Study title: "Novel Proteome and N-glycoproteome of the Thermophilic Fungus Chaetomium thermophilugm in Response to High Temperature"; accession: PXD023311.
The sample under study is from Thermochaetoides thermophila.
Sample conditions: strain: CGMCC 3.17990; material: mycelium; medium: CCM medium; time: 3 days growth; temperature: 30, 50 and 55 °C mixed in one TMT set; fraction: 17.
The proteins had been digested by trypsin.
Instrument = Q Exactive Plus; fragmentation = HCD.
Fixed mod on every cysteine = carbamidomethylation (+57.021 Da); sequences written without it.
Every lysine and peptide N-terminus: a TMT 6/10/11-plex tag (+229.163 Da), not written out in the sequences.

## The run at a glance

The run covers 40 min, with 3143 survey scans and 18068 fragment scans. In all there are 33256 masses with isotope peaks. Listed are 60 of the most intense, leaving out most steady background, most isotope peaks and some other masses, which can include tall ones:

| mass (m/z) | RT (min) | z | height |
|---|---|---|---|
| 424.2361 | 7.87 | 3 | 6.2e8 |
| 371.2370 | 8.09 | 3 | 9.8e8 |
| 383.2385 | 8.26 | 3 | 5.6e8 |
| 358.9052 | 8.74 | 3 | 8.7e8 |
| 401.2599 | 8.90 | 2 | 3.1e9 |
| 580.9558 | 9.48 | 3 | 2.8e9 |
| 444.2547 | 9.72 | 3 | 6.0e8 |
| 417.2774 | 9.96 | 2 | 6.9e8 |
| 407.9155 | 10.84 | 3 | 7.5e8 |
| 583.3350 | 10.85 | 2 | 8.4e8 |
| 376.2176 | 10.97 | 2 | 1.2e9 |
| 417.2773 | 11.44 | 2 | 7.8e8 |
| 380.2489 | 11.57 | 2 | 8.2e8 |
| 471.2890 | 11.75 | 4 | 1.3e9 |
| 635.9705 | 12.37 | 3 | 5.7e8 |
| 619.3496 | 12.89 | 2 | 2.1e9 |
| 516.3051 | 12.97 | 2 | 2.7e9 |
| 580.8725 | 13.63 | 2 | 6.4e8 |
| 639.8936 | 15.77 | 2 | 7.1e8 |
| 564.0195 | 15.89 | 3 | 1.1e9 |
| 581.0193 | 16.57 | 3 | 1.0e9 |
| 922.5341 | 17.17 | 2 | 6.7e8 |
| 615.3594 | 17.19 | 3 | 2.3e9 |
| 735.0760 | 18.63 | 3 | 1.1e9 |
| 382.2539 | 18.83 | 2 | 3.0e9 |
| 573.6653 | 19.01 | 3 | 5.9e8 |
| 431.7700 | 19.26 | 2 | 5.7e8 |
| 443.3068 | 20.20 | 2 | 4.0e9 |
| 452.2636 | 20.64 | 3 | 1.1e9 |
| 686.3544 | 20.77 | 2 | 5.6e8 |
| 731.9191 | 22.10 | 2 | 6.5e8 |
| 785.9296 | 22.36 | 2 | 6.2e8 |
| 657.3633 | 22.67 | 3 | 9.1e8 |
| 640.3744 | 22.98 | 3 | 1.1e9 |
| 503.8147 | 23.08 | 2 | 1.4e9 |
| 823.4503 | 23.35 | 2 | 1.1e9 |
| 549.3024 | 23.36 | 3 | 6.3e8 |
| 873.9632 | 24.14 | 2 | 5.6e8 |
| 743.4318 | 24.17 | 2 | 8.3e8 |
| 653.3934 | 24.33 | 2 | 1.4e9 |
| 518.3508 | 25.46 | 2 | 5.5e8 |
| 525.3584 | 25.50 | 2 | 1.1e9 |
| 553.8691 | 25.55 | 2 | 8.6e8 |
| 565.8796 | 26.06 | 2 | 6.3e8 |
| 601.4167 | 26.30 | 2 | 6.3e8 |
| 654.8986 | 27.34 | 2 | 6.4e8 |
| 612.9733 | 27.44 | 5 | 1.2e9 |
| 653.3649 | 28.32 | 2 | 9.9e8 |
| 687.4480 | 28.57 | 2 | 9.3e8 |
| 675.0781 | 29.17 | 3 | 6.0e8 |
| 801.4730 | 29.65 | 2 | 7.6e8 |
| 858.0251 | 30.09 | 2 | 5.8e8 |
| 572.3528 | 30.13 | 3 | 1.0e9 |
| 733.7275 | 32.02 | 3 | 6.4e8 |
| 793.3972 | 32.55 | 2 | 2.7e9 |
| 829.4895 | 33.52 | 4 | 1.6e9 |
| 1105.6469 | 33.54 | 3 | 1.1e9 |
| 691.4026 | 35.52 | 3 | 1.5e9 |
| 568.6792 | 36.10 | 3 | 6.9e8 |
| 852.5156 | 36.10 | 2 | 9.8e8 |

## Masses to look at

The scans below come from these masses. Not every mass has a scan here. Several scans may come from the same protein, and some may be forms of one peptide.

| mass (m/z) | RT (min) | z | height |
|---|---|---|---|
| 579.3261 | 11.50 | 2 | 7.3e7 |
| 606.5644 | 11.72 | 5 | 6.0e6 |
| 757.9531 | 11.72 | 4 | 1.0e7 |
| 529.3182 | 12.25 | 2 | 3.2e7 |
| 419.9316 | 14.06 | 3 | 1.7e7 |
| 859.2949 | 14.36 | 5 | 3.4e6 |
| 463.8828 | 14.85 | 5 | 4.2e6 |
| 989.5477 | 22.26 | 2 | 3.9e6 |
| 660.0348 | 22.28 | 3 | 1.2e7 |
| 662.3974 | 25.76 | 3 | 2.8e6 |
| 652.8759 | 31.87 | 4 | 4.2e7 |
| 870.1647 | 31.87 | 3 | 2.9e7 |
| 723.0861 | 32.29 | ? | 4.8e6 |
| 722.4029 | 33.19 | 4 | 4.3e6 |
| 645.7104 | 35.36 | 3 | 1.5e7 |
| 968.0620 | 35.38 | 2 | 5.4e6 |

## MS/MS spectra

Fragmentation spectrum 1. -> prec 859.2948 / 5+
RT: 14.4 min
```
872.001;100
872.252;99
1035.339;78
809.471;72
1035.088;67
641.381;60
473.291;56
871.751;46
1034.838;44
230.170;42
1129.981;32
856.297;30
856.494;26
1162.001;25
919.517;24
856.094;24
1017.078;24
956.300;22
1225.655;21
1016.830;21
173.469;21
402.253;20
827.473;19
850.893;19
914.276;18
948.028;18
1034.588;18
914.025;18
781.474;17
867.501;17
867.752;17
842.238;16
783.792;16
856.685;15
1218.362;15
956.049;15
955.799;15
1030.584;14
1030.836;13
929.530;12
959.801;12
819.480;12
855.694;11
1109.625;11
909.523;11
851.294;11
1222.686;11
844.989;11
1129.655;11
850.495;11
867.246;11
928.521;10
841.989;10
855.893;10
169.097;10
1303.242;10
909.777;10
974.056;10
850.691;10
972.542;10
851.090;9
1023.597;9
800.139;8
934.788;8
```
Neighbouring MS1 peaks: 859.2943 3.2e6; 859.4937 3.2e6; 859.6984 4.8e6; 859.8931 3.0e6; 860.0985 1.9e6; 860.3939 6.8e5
Match: no reliable match

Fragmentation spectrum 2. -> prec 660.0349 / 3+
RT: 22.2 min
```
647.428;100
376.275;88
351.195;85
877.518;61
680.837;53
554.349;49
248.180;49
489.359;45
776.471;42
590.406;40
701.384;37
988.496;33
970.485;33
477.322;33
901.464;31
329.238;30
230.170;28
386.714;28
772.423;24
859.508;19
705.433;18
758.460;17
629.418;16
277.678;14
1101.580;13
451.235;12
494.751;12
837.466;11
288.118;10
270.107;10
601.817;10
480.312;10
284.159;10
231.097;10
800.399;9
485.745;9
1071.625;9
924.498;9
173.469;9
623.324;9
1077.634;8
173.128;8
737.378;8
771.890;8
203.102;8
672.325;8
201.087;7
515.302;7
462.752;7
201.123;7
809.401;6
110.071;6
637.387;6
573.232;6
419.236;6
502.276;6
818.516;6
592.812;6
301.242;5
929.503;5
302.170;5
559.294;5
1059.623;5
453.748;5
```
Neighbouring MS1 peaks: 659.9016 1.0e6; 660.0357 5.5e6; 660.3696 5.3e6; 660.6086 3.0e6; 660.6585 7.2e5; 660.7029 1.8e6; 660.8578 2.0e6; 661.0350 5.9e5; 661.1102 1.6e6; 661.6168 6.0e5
Match: VPQM[Oxidation]AESITEGTLK [99%]
Fragment assignments:
```
647.428;100 "y4"
376.275;88 "y1"
351.195;85 "unassigned"
877.518;61 "y6"
680.837;53 "unassigned"
554.349;49 "b3"
248.180;49 "unassigned"
489.359;45 "y2"
776.471;42 "y5"
590.406;40 "y3"
701.384;37 "b4"
988.496;33 "b7"
970.485;33 "b7-H2O"
477.322;33 "unassigned"
901.464;31 "b6"
329.238;30 "b1"
230.170;28 "tag ion"
386.714;28 "unassigned"
772.423;24 "b5"
859.508;19 "y6-H2O"
705.433;18 "unassigned"
758.460;17 "y5-H2O"
629.418;16 "y4-H2O"
277.678;14 "unassigned"
1101.580;13 "b8"
451.235;12 "unassigned"
494.751;12 "unassigned"
837.466;11 "b6-CH4SO"
288.118;10 "AES internal"
270.107;10 "AES-H2O internal"
601.817;10 "unassigned"
480.312;10 "unassigned"
284.159;10 "SIT-H2O internal"
231.097;10 "TE internal"
800.399;9 "unassigned"
485.745;9 "unassigned"
1071.625;9 "unassigned"
924.498;9 "b7-CH4SO"
173.469;9 "unassigned"
623.324;9 "unassigned"
1077.634;8 "y8"
173.128;8 "SI-CO internal"
737.378;8 "unassigned"
771.890;8 "unassigned"
203.102;8 "TE-CO internal"
672.325;8 "unassigned"
201.087;7 "AE internal"
515.302;7 "unassigned"
462.752;7 "unassigned"
201.123;7 "SI internal"
809.401;6 "unassigned"
110.071;6 "unassigned"
637.387;6 "b4-CH4SO"
573.232;6 "PQM[Oxidation]AE internal"
419.236;6 "unassigned"
502.276;6 "unassigned"
818.516;6 "unassigned"
592.812;6 "unassigned"
301.242;5 "a1"
929.503;5 "unassigned"
302.170;5 "SIT internal"
559.294;5 "unassigned"
1059.623;5 "y8-H2O"
453.748;5 "unassigned"
```

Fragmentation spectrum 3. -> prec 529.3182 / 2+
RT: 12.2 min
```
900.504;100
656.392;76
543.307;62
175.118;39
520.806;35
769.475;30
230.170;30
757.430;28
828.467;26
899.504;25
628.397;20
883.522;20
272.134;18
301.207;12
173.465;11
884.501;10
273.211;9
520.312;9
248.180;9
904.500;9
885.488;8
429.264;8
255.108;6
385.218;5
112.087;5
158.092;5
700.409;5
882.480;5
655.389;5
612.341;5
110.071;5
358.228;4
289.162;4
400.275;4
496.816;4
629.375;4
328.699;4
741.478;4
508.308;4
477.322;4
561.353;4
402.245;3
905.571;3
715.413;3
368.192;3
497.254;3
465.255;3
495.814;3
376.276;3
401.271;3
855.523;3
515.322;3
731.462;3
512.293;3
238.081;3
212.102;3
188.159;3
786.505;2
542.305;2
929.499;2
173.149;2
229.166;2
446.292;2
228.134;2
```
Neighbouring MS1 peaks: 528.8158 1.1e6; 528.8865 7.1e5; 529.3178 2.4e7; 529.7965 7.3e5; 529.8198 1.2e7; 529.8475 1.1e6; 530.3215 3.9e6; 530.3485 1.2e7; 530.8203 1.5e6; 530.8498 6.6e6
Match: AGANIINR [99%]
Fragment assignments:
```
900.504;100 "unassigned"
656.392;76 "b5"
543.307;62 "b4"
175.118;39 "y1"
520.806;35 "precursor-NH3 2+"
769.475;30 "b6"
230.170;30 "tag ion"
757.430;28 "y7"
828.467;26 "unassigned"
899.504;25 "unassigned"
628.397;20 "a5"
883.522;20 "b7"
272.134;18 "y2-NH3"
301.207;12 "b1"
173.465;11 "unassigned"
884.501;10 "unassigned"
273.211;9 "a1"
520.312;9 "precursor-H2O 2+"
248.180;9 "unassigned"
904.500;9 "unassigned"
885.488;8 "unassigned"
429.264;8 "b3"
255.108;6 "unassigned"
385.218;5 "y3-NH3"
112.087;5 "immonium R-NH3"
158.092;5 "y1-NH3"
700.409;5 "y6"
882.480;5 "unassigned"
655.389;5 "unassigned"
612.341;5 "y5-NH3"
110.071;5 "unassigned"
358.228;4 "b2"
289.162;4 "y2"
400.275;4 "unassigned"
496.816;4 "unassigned"
629.375;4 "y5"
328.699;4 "unassigned"
741.478;4 "a6"
508.308;4 "unassigned"
477.322;4 "unassigned"
561.353;4 "unassigned"
402.245;3 "y3"
905.571;3 "unassigned"
715.413;3 "unassigned"
368.192;3 "unassigned"
497.254;3 "unassigned"
465.255;3 "unassigned"
495.814;3 "unassigned"
376.276;3 "unassigned"
401.271;3 "a3"
855.523;3 "a7"
515.322;3 "unassigned"
731.462;3 "unassigned"
512.293;3 "unassigned"
238.081;3 "unassigned"
212.102;3 "unassigned"
188.159;3 "unassigned"
786.505;2 "unassigned"
542.305;2 "unassigned"
929.499;2 "unassigned"
173.149;2 "unassigned"
229.166;2 "unassigned"
446.292;2 "unassigned"
228.134;2 "NI internal"
```

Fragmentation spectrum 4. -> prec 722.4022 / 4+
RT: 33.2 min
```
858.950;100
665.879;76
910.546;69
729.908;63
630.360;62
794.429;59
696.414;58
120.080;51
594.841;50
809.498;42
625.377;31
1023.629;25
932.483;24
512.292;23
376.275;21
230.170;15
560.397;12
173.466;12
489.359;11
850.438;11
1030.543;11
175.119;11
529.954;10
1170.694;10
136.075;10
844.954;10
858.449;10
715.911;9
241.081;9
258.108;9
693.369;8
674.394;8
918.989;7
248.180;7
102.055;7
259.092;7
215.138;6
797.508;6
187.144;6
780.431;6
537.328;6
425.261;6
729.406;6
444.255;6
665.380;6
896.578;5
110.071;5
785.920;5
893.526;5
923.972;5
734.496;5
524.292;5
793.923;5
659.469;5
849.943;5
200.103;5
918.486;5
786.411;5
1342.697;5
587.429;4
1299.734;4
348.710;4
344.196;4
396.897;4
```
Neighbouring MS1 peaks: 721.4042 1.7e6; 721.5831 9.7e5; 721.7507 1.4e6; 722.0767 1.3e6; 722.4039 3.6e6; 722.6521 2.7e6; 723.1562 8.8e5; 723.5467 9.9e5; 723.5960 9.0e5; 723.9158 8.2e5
Match: KFPGNADAAQEEFLTLALSHLR [99%]
Fragment assignments:
```
858.950;100 "b12 2+"
665.879;76 "b9 2+"
910.546;69 "y8"
729.908;63 "b10 2+"
630.360;62 "b8 2+"
794.429;59 "b11 2+"
696.414;58 "y6"
120.080;51 "immonium F"
594.841;50 "b7 2+"
809.498;42 "y7"
625.377;31 "y5"
1023.629;25 "y9"
932.483;24 "b13 2+"
512.292;23 "y4"
376.275;21 "unassigned"
230.170;15 "tag ion"
560.397;12 "unassigned"
173.466;12 "unassigned"
489.359;11 "unassigned"
850.438;11 "b12-NH3 2+"
1030.543;11 "b15-H2O 2+"
175.119;11 "y1"
529.954;10 "unassigned"
1170.694;10 "y10"
136.075;10 "unassigned"
844.954;10 "unassigned"
858.449;10 "unassigned"
715.911;9 "unassigned"
241.081;9 "EE-H2O internal"
258.108;9 "QE internal"
693.369;8 "unassigned"
674.394;8 "unassigned"
918.989;7 "unassigned"
248.180;7 "unassigned"
102.055;7 "immonium E"
259.092;7 "EE internal"
215.138;6 "LT internal"
797.508;6 "unassigned"
187.144;6 "LT-CO internal"
780.431;6 "unassigned"
537.328;6 "b6 2+"
425.261;6 "y3"
729.406;6 "unassigned"
444.255;6 "unassigned"
665.380;6 "unassigned"
896.578;5 "unassigned"
110.071;5 "immonium H"
785.920;5 "b11-NH3 2+"
893.526;5 "y8-NH3"
923.972;5 "b13-NH3 2+"
734.496;5 "b2"
524.292;5 "unassigned"
793.923;5 "unassigned"
659.469;5 "unassigned"
849.943;5 "b12-H2O 2+"
200.103;5 "AQ internal"
918.486;5 "unassigned"
786.411;5 "unassigned"
1342.697;5 "unassigned"
587.429;4 "b1"
1299.734;4 "y11"
348.710;4 "y6 2+"
344.196;4 "unassigned"
396.897;4 "unassigned"
```

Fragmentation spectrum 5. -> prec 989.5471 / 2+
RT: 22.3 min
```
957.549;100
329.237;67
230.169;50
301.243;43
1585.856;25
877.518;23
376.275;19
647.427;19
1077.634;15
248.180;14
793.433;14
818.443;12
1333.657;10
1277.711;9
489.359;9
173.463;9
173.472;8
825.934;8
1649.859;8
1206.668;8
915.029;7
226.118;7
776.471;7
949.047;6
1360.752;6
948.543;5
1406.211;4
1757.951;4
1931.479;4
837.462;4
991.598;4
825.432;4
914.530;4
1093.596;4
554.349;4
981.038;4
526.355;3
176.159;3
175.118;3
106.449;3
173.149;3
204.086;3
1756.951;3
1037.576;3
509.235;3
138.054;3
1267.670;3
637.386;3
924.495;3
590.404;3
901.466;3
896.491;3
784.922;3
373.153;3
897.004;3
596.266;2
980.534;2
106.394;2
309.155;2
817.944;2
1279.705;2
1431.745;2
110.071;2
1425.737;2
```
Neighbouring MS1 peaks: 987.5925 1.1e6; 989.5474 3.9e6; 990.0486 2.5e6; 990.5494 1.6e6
The same neutral mass as scan 2, in a different charge state and at about the same time. Shared peaks include scan 2's b6, y1, y2, y3, y4, y5, y6 and y8.
Match: VPQM[Oxidation]AESITEGTLK [99%]
Fragment assignments:
```
957.549;100 "precursor-CH4SO 2+"
329.237;67 "b1"
230.169;50 "tag ion"
301.243;43 "a1"
1585.856;25 "y13-CH4SO"
877.518;23 "y6"
376.275;19 "y1"
647.427;19 "y4"
1077.634;15 "y8"
248.180;14 "unassigned"
793.433;14 "y13-CH4SO 2+"
818.443;12 "unassigned"
1333.657;10 "unassigned"
1277.711;9 "y10"
489.359;9 "y2"
173.463;9 "unassigned"
173.472;8 "unassigned"
825.934;8 "unassigned"
1649.859;8 "y13"
1206.668;8 "y9"
915.029;7 "unassigned"
226.118;7 "PQ internal"
776.471;7 "y5"
949.047;6 "unassigned"
1360.752;6 "y11-CH4SO"
948.543;5 "unassigned"
1406.211;4 "unassigned"
1757.951;4 "unassigned"
1931.479;4 "unassigned"
837.462;4 "b6-CH4SO"
991.598;4 "unassigned"
825.432;4 "y13 2+"
914.530;4 "unassigned"
1093.596;4 "unassigned"
554.349;4 "b3"
981.038;4 "precursor-NH3 2+"
526.355;3 "a3"
176.159;3 "unassigned"
175.118;3 "unassigned"
106.449;3 "unassigned"
173.149;3 "unassigned"
204.086;3 "unassigned"
1756.951;3 "unassigned"
1037.576;3 "b8-CH4SO"
509.235;3 "unassigned"
138.054;3 "unassigned"
1267.670;3 "b10-CH4SO"
637.386;3 "b4-CH4SO"
924.495;3 "b7-CH4SO"
590.404;3 "y3"
901.466;3 "b6"
896.491;3 "unassigned"
784.922;3 "unassigned"
373.153;3 "PQM[Oxidation] internal"
897.004;3 "unassigned"
596.266;2 "unassigned"
980.534;2 "precursor-H2O 2+"
106.394;2 "unassigned"
309.155;2 "unassigned"
817.944;2 "unassigned"
1279.705;2 "unassigned"
1431.745;2 "unassigned"
110.071;2 "unassigned"
1425.737;2 "b12-CH4SO"
```

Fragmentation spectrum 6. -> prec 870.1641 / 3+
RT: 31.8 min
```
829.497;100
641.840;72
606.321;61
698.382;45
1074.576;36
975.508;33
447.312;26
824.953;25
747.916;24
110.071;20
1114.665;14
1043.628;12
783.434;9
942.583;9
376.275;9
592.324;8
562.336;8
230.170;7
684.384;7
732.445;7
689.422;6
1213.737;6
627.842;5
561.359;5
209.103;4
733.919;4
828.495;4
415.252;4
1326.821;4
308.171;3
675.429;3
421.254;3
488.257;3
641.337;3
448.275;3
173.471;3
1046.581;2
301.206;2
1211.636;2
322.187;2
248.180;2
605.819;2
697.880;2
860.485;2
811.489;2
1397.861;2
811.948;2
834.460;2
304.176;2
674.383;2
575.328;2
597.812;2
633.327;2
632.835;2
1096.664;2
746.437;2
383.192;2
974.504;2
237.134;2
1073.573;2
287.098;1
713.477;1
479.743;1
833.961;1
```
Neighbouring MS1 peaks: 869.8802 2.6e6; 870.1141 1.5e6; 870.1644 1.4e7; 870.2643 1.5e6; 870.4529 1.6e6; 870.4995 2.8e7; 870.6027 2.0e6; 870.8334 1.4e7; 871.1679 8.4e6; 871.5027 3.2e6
Match: AFLQGNDVHALVATLPGIDAK [99%]
Fragment assignments:
```
829.497;100 "y6"
641.840;72 "b10 2+"
606.321;61 "b9 2+"
698.382;45 "b11 2+"
1074.576;36 "b8"
975.508;33 "b7"
447.312;26 "y2"
824.953;25 "b14-H2O 2+"
747.916;24 "b12 2+"
110.071;20 "immonium H"
1114.665;14 "y9"
1043.628;12 "y8"
783.434;9 "b13 2+"
942.583;9 "y7"
376.275;9 "y1"
592.324;8 "unassigned"
562.336;8 "y3"
230.170;7 "tag ion"
684.384;7 "unassigned"
732.445;7 "y5"
689.422;6 "b4"
1213.737;6 "y10"
627.842;5 "unassigned"
561.359;5 "b3"
209.103;4 "HA internal"
733.919;4 "unassigned"
828.495;4 "unassigned"
415.252;4 "y6 2+"
1326.821;4 "y11"
308.171;3 "VHA internal"
675.429;3 "y4"
421.254;3 "VHAL internal"
488.257;3 "unassigned"
641.337;3 "unassigned"
448.275;3 "b2"
173.471;3 "unassigned"
1046.581;2 "a8"
301.206;2 "b1"
1211.636;2 "b9"
322.187;2 "HAL internal"
248.180;2 "unassigned"
605.819;2 "unassigned"
697.880;2 "unassigned"
860.485;2 "b6"
811.489;2 "y6-H2O"
1397.861;2 "y12"
811.948;2 "unassigned"
834.460;2 "b14 2+ M+1"
304.176;2 "unassigned"
674.383;2 "unassigned"
575.328;2 "unassigned"
597.812;2 "b9-NH3 2+"
633.327;2 "b10-NH3 2+"
632.835;2 "b10-H2O 2+"
1096.664;2 "y9-H2O"
746.437;2 "b5"
383.192;2 "PGID internal"
974.504;2 "unassigned"
237.134;2 "VH internal"
1073.573;2 "unassigned"
287.098;1 "GND internal"
713.477;1 "unassigned"
479.743;1 "unassigned"
833.961;1 "b14 2+"
```

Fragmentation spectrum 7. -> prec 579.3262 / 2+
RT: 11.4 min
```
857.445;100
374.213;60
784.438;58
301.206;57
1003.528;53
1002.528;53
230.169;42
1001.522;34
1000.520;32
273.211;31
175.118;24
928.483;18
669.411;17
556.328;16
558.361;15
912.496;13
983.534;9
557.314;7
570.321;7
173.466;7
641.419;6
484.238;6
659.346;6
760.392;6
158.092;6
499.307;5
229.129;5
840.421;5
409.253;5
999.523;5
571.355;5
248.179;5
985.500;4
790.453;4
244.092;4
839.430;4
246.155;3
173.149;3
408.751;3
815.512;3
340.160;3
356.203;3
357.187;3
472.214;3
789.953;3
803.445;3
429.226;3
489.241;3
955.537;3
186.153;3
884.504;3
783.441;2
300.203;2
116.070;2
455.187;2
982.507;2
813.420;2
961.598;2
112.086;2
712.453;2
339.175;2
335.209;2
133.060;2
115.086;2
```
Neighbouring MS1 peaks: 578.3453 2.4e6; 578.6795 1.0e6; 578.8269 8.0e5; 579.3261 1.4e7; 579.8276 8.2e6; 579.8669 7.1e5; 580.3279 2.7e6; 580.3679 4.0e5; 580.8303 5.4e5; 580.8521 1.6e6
Match: APTGLDQAR [99%]
Fragment assignments:
```
857.445;100 "y8"
374.213;60 "y3"
784.438;58 "b6"
301.206;57 "b1"
1003.528;53 "unassigned"
1002.528;53 "unassigned"
230.169;42 "tag ion"
1001.522;34 "unassigned"
1000.520;32 "unassigned"
273.211;31 "a1"
175.118;24 "y1"
928.483;18 "unassigned"
669.411;17 "b5"
556.328;16 "b4"
558.361;15 "unassigned"
912.496;13 "b7"
983.534;9 "b8"
557.314;7 "unassigned"
570.321;7 "precursor-H2O 2+"
173.466;7 "unassigned"
641.419;6 "a5"
484.238;6 "PTGLD internal"
659.346;6 "y6"
760.392;6 "y7"
158.092;6 "y1-NH3"
499.307;5 "b3"
229.129;5 "y2-NH3"
840.421;5 "y8-NH3"
409.253;5 "unassigned"
999.523;5 "unassigned"
571.355;5 "unassigned"
248.179;5 "unassigned"
985.500;4 "unassigned"
790.453;4 "unassigned"
244.092;4 "DQ internal"
839.430;4 "y8-H2O"
246.155;3 "y2"
173.149;3 "unassigned"
408.751;3 "unassigned"
815.512;3 "unassigned"
340.160;3 "unassigned"
356.203;3 "y3-H2O"
357.187;3 "y3-NH3"
472.214;3 "y4-NH3"
789.953;3 "unassigned"
803.445;3 "unassigned"
429.226;3 "y8 2+"
489.241;3 "y4"
955.537;3 "a8"
186.153;3 "unassigned"
884.504;3 "a7"
783.441;2 "unassigned"
300.203;2 "unassigned"
116.070;2 "unassigned"
455.187;2 "unassigned"
982.507;2 "unassigned"
813.420;2 "unassigned"
961.598;2 "unassigned"
112.086;2 "immonium R-NH3"
712.453;2 "unassigned"
339.175;2 "unassigned"
335.209;2 "unassigned"
133.060;2 "unassigned"
115.086;2 "unassigned"
```

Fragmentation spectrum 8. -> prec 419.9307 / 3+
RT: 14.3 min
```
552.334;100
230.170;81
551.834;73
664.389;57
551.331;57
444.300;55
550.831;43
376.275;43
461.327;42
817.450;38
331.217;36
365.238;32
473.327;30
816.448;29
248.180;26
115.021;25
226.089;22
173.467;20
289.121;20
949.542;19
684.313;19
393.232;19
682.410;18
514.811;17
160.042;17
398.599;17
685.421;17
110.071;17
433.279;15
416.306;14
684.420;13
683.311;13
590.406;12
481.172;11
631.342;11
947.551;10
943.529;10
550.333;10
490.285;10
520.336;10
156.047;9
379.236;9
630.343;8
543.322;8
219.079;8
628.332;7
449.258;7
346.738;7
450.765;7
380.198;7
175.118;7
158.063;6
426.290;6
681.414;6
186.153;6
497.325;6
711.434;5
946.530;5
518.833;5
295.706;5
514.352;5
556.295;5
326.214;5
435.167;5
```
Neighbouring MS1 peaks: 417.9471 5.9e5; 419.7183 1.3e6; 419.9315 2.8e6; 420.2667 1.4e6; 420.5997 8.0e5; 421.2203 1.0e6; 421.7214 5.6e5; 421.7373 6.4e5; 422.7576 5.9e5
Match: not identified

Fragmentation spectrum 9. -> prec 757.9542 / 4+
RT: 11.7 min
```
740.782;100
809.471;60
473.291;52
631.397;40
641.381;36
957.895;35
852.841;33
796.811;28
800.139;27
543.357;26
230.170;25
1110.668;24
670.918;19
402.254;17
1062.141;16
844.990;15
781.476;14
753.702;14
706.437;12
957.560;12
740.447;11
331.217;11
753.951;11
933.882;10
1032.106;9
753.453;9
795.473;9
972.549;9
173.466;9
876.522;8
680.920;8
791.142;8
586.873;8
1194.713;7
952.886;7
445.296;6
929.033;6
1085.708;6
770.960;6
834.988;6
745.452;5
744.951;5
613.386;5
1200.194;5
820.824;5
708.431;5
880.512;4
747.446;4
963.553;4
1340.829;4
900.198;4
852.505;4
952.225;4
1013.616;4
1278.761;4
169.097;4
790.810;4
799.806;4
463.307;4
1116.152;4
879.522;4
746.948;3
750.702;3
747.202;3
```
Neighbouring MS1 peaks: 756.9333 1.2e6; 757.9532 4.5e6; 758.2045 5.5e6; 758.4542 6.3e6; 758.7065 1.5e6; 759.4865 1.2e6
Match: TAAPAPAPPKQEAPASPKPASK [99%]
Fragment assignments:
```
740.782;100 "y15 3+"
809.471;60 "b7"
473.291;52 "b3"
631.397;40 "y4"
641.381;36 "b5"
957.895;35 "unassigned"
852.841;33 "y19 3+"
796.811;28 "y17 3+"
800.139;27 "b18 3+"
543.357;26 "y6 2+"
230.170;25 "tag ion"
1110.668;24 "y15 2+"
670.918;19 "y9 2+"
402.254;17 "b2"
1062.141;16 "y14 2+"
844.990;15 "b13 2+"
781.476;14 "a7"
753.702;14 "precursor-NH3 4+"
706.437;12 "y10 2+"
957.560;12 "unassigned"
740.447;11 "unassigned"
331.217;11 "b1"
753.951;11 "precursor-NH3 4+ M+1"
933.882;10 "unassigned"
1032.106;9 "unassigned"
753.453;9 "precursor-H2O 4+"
795.473;9 "unassigned"
972.549;9 "b16 2+"
173.466;9 "unassigned"
876.522;8 "y20 3+"
680.920;8 "b10 2+"
791.142;8 "unassigned"
586.873;8 "y7 2+"
1194.713;7 "y17 2+"
952.886;7 "unassigned"
445.296;6 "a3"
929.033;6 "b15 2+"
1085.708;6 "y6"
770.960;6 "y11 2+"
834.988;6 "y12 2+"
745.452;5 "b11 2+ M+1"
744.951;5 "b11 2+"
613.386;5 "y4-H2O"
1200.194;5 "unassigned"
820.824;5 "unassigned"
708.431;5 "y14 3+"
880.512;4 "PPKQEA internal"
747.446;4 "unassigned"
963.553;4 "b16-H2O 2+"
1340.829;4 "y9"
900.198;4 "y21 3+"
852.505;4 "unassigned"
952.225;4 "unassigned"
1013.616;4 "y13 2+"
1278.761;4 "y19 2+"
169.097;4 "AP internal"
790.810;4 "unassigned"
799.806;4 "unassigned"
463.307;4 "y2"
1116.152;4 "unassigned"
879.522;4 "unassigned"
746.948;3 "unassigned"
750.702;3 "unassigned"
747.202;3 "unassigned"
```

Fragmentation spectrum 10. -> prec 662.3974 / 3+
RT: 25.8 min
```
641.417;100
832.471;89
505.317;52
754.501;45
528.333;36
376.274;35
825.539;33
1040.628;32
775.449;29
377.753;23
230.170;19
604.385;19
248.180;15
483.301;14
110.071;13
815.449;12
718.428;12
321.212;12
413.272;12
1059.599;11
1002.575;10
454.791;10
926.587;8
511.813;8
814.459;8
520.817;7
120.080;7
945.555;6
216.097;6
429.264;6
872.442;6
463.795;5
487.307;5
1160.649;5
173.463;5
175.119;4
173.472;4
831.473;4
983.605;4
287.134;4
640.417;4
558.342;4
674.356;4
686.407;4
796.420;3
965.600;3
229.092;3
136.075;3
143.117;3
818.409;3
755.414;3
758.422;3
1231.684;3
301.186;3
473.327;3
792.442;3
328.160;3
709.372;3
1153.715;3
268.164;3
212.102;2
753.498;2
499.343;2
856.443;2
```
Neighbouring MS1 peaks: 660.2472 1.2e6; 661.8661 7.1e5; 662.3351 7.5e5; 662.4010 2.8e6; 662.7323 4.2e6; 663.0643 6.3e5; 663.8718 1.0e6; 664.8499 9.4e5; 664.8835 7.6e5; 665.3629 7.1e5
Match: GAAVLIATGGIGGNVEK [99%]
Fragment assignments:
```
641.417;100 "b5"
832.471;89 "y6"
505.317;52 "y2"
754.501;45 "b6"
528.333;36 "b4"
376.274;35 "y1"
825.539;33 "b7"
1040.628;32 "b10"
775.449;29 "y5"
377.753;23 "unassigned"
230.170;19 "tag ion"
604.385;19 "y3"
248.180;15 "unassigned"
483.301;14 "unassigned"
110.071;13 "unassigned"
815.449;12 "y6-NH3"
718.428;12 "y4"
321.212;12 "unassigned"
413.272;12 "unassigned"
1059.599;11 "y9"
1002.575;10 "y8"
454.791;10 "unassigned"
926.587;8 "b8"
511.813;8 "unassigned"
814.459;8 "y6-H2O"
520.817;7 "unassigned"
120.080;7 "unassigned"
945.555;6 "y7"
216.097;6 "TGG internal"
429.264;6 "b3"
872.442;6 "unassigned"
463.795;5 "unassigned"
487.307;5 "y2-H2O"
1160.649;5 "y10"
173.463;5 "unassigned"
175.119;4 "unassigned"
173.472;4 "unassigned"
831.473;4 "unassigned"
983.605;4 "b9"
287.134;4 "ATGG internal"
640.417;4 "unassigned"
558.342;4 "unassigned"
674.356;4 "unassigned"
686.407;4 "unassigned"
796.420;3 "unassigned"
965.600;3 "b9-H2O"
229.092;3 "GGN internal"
136.075;3 "unassigned"
143.117;3 "unassigned"
818.409;3 "unassigned"
755.414;3 "unassigned"
758.422;3 "y5-NH3"
1231.684;3 "y11"
301.186;3 "unassigned"
473.327;3 "unassigned"
792.442;3 "unassigned"
328.160;3 "GGNV internal"
709.372;3 "unassigned"
1153.715;3 "b11"
268.164;3 "unassigned"
212.102;2 "unassigned"
753.498;2 "unassigned"
499.343;2 "unassigned"
856.443;2 "unassigned"
```

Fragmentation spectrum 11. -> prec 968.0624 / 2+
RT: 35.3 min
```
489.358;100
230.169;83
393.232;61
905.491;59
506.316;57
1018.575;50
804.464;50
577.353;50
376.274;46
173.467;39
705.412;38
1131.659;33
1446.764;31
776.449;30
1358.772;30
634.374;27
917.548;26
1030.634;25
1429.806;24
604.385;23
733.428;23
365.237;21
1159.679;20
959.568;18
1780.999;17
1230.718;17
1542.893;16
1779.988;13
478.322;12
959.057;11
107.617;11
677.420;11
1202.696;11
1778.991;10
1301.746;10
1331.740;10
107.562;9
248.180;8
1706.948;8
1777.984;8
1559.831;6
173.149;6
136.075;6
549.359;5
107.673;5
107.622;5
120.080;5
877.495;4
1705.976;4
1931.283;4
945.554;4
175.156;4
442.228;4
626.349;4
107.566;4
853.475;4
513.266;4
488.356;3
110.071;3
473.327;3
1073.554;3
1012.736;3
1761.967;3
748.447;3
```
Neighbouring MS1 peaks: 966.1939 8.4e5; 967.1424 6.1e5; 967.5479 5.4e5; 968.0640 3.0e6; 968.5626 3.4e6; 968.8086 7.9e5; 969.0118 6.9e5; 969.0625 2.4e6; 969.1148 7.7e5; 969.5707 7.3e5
Match: YLAGAAELIAEDLK [99%]
Fragment assignments:
```
489.358;100 "y2"
230.169;83 "tag ion"
393.232;61 "b1"
905.491;59 "b7"
506.316;57 "b2"
1018.575;50 "b8"
804.464;50 "y5"
577.353;50 "b3"
376.274;46 "y1"
173.467;39 "unassigned"
705.412;38 "b5"
1131.659;33 "b9"
1446.764;31 "b12"
776.449;30 "b6"
1358.772;30 "y11"
634.374;27 "b4"
917.548;26 "y6"
1030.634;25 "y7"
1429.806;24 "y12"
604.385;23 "y3"
733.428;23 "y4"
365.237;21 "a1"
1159.679;20 "y8"
959.568;18 "unassigned"
1780.999;17 "unassigned"
1230.718;17 "y9"
1542.893;16 "y13"
1779.988;13 "unassigned"
478.322;12 "a2"
959.057;11 "precursor-H2O 2+"
107.617;11 "unassigned"
677.420;11 "a5"
1202.696;11 "b10"
1778.991;10 "unassigned"
1301.746;10 "y10"
1331.740;10 "b11"
107.562;9 "unassigned"
248.180;8 "unassigned"
1706.948;8 "unassigned"
1777.984;8 "unassigned"
1559.831;6 "unassigned"
173.149;6 "unassigned"
136.075;6 "immonium Y"
549.359;5 "a3"
107.673;5 "unassigned"
107.622;5 "unassigned"
120.080;5 "unassigned"
877.495;4 "a7"
1705.976;4 "unassigned"
1931.283;4 "unassigned"
945.554;4 "unassigned"
175.156;4 "unassigned"
442.228;4 "unassigned"
626.349;4 "unassigned"
107.566;4 "unassigned"
853.475;4 "unassigned"
513.266;4 "unassigned"
488.356;3 "unassigned"
110.071;3 "unassigned"
473.327;3 "unassigned"
1073.554;3 "unassigned"
1012.736;3 "unassigned"
1761.967;3 "unassigned"
748.447;3 "unassigned"
```

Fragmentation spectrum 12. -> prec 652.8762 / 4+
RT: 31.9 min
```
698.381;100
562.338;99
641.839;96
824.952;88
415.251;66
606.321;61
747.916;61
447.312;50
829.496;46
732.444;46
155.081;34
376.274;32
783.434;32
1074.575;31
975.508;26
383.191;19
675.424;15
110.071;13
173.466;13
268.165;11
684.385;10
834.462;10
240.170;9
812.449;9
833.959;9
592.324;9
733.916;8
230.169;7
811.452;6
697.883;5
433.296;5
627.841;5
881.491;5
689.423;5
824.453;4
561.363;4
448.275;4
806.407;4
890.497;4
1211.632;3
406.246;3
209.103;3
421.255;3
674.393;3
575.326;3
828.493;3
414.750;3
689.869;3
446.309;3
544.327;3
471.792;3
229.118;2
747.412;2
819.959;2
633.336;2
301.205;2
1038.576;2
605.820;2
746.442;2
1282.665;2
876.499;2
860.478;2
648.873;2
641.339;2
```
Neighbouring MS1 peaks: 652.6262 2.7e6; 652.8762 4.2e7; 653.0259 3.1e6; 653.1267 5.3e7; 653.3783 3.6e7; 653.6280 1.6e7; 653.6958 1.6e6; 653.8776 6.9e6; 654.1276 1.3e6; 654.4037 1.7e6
The same neutral mass as scan 6, at another charge and at about the same time. Shared peaks include that scan's b14 2+, y1, y2, y3, y4, y5, y6 and y6 2+.
Match: AFLQGNDVHALVATLPGIDAK [99%]
Fragment assignments:
```
698.381;100 "b11 2+"
562.338;99 "y3"
641.839;96 "b10 2+"
824.952;88 "b14-H2O 2+"
415.251;66 "y6 2+"
606.321;61 "b9 2+"
747.916;61 "b12 2+"
447.312;50 "y2"
829.496;46 "y6"
732.444;46 "y5"
155.081;34 "PG internal"
376.274;32 "y1"
783.434;32 "b13 2+"
1074.575;31 "b8"
975.508;26 "b7"
383.191;19 "PGID internal"
675.424;15 "y4"
110.071;13 "immonium H"
173.466;13 "unassigned"
268.165;11 "LPG internal"
684.385;10 "unassigned"
834.462;10 "b14 2+ M+1"
240.170;9 "unassigned"
812.449;9 "unassigned"
833.959;9 "b14 2+"
592.324;9 "unassigned"
733.916;8 "unassigned"
230.169;7 "tag ion"
811.452;6 "unassigned"
697.883;5 "unassigned"
433.296;5 "unassigned"
627.841;5 "unassigned"
881.491;5 "b15-H2O 2+"
689.423;5 "b4"
824.453;4 "unassigned"
561.363;4 "b3"
448.275;4 "b2"
806.407;4 "unassigned"
890.497;4 "b15 2+"
1211.632;3 "b9"
406.246;3 "y6-H2O 2+"
209.103;3 "HA internal"
421.255;3 "VHAL internal"
674.393;3 "unassigned"
575.326;3 "unassigned"
828.493;3 "unassigned"
414.750;3 "unassigned"
689.869;3 "b11-NH3 2+"
446.309;3 "unassigned"
544.327;3 "y3-H2O"
471.792;3 "y7 2+"
229.118;2 "ID internal"
747.412;2 "unassigned"
819.959;2 "unassigned"
633.336;2 "unassigned"
301.205;2 "b1"
1038.576;2 "unassigned"
605.820;2 "unassigned"
746.442;2 "b5"
1282.665;2 "b10"
876.499;2 "unassigned"
860.478;2 "b6"
648.873;2 "unassigned"
641.339;2 "unassigned"
```

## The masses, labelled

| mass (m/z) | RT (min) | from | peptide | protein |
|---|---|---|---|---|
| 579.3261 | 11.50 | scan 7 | APTGLDQAR | Fatty acid synthase subunit beta (G0S867) |
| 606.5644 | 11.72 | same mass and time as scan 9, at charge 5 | TAAPAPAPPKQEAPASPKPASK | dihydrolipoyllysine-residue succinyltransferase (G0SAX9) |
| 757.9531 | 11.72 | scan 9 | TAAPAPAPPKQEAPASPKPASK | dihydrolipoyllysine-residue succinyltransferase (G0SAX9) |
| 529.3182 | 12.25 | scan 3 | AGANIINR | FAD-dependent oxidoreductase 2 FAD-binding domain-containing protein (G0S3E1) |
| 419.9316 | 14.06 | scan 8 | unassigned | - |
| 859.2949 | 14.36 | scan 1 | unassigned | - |
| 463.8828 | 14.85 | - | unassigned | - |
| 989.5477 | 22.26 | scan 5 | VPQM[Oxidation]AESITEGTLK | dihydrolipoyllysine-residue succinyltransferase (G0SAX9) |
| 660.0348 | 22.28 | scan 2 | VPQM[Oxidation]AESITEGTLK | dihydrolipoyllysine-residue succinyltransferase (G0SAX9) |
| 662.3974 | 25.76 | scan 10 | GAAVLIATGGIGGNVEK | FAD-dependent oxidoreductase 2 FAD-binding domain-containing protein (G0S3E1) |
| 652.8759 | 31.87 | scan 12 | AFLQGNDVHALVATLPGIDAK | Fatty acid synthase subunit beta (G0S867) |
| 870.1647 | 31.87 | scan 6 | AFLQGNDVHALVATLPGIDAK | Fatty acid synthase subunit beta (G0S867) |
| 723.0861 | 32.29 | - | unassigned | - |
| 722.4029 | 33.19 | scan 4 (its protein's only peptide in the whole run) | KFPGNADAAQEEFLTLALSHLR | III C-methyltransferase-like protein (G0RZ00) (rests on one peptide) |
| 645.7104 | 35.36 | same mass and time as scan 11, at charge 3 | YLAGAAELIAEDLK | Fatty acid synthase subunit beta (G0S867) |
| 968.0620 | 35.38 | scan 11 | YLAGAAELIAEDLK | Fatty acid synthase subunit beta (G0S867) |

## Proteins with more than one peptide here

- Scans 2, 5 and 9: 2 peptides of dihydrolipoyllysine-residue succinyltransferase (CTHT_0048180, G0SAX9, Chaetomium thermophilum). These scans cover residues 45-58 and 154-175 of its 420 residues.
- Scans 3 and 10: 2 peptides of FAD-dependent oxidoreductase 2 FAD-binding domain-containing protein (CTHT_0020680, G0S3E1, Chaetomium thermophilum). These scans cover residues 221-237 and 274-281 of its 570 residues.
- Scans 6, 7, 11 and 12: 3 peptides of Fatty acid synthase subunit beta (CTHT_0037750, G0S867, Chaetomium thermophilum). These scans cover residues 112-132, 410-418 and 443-456 of its 2122 residues.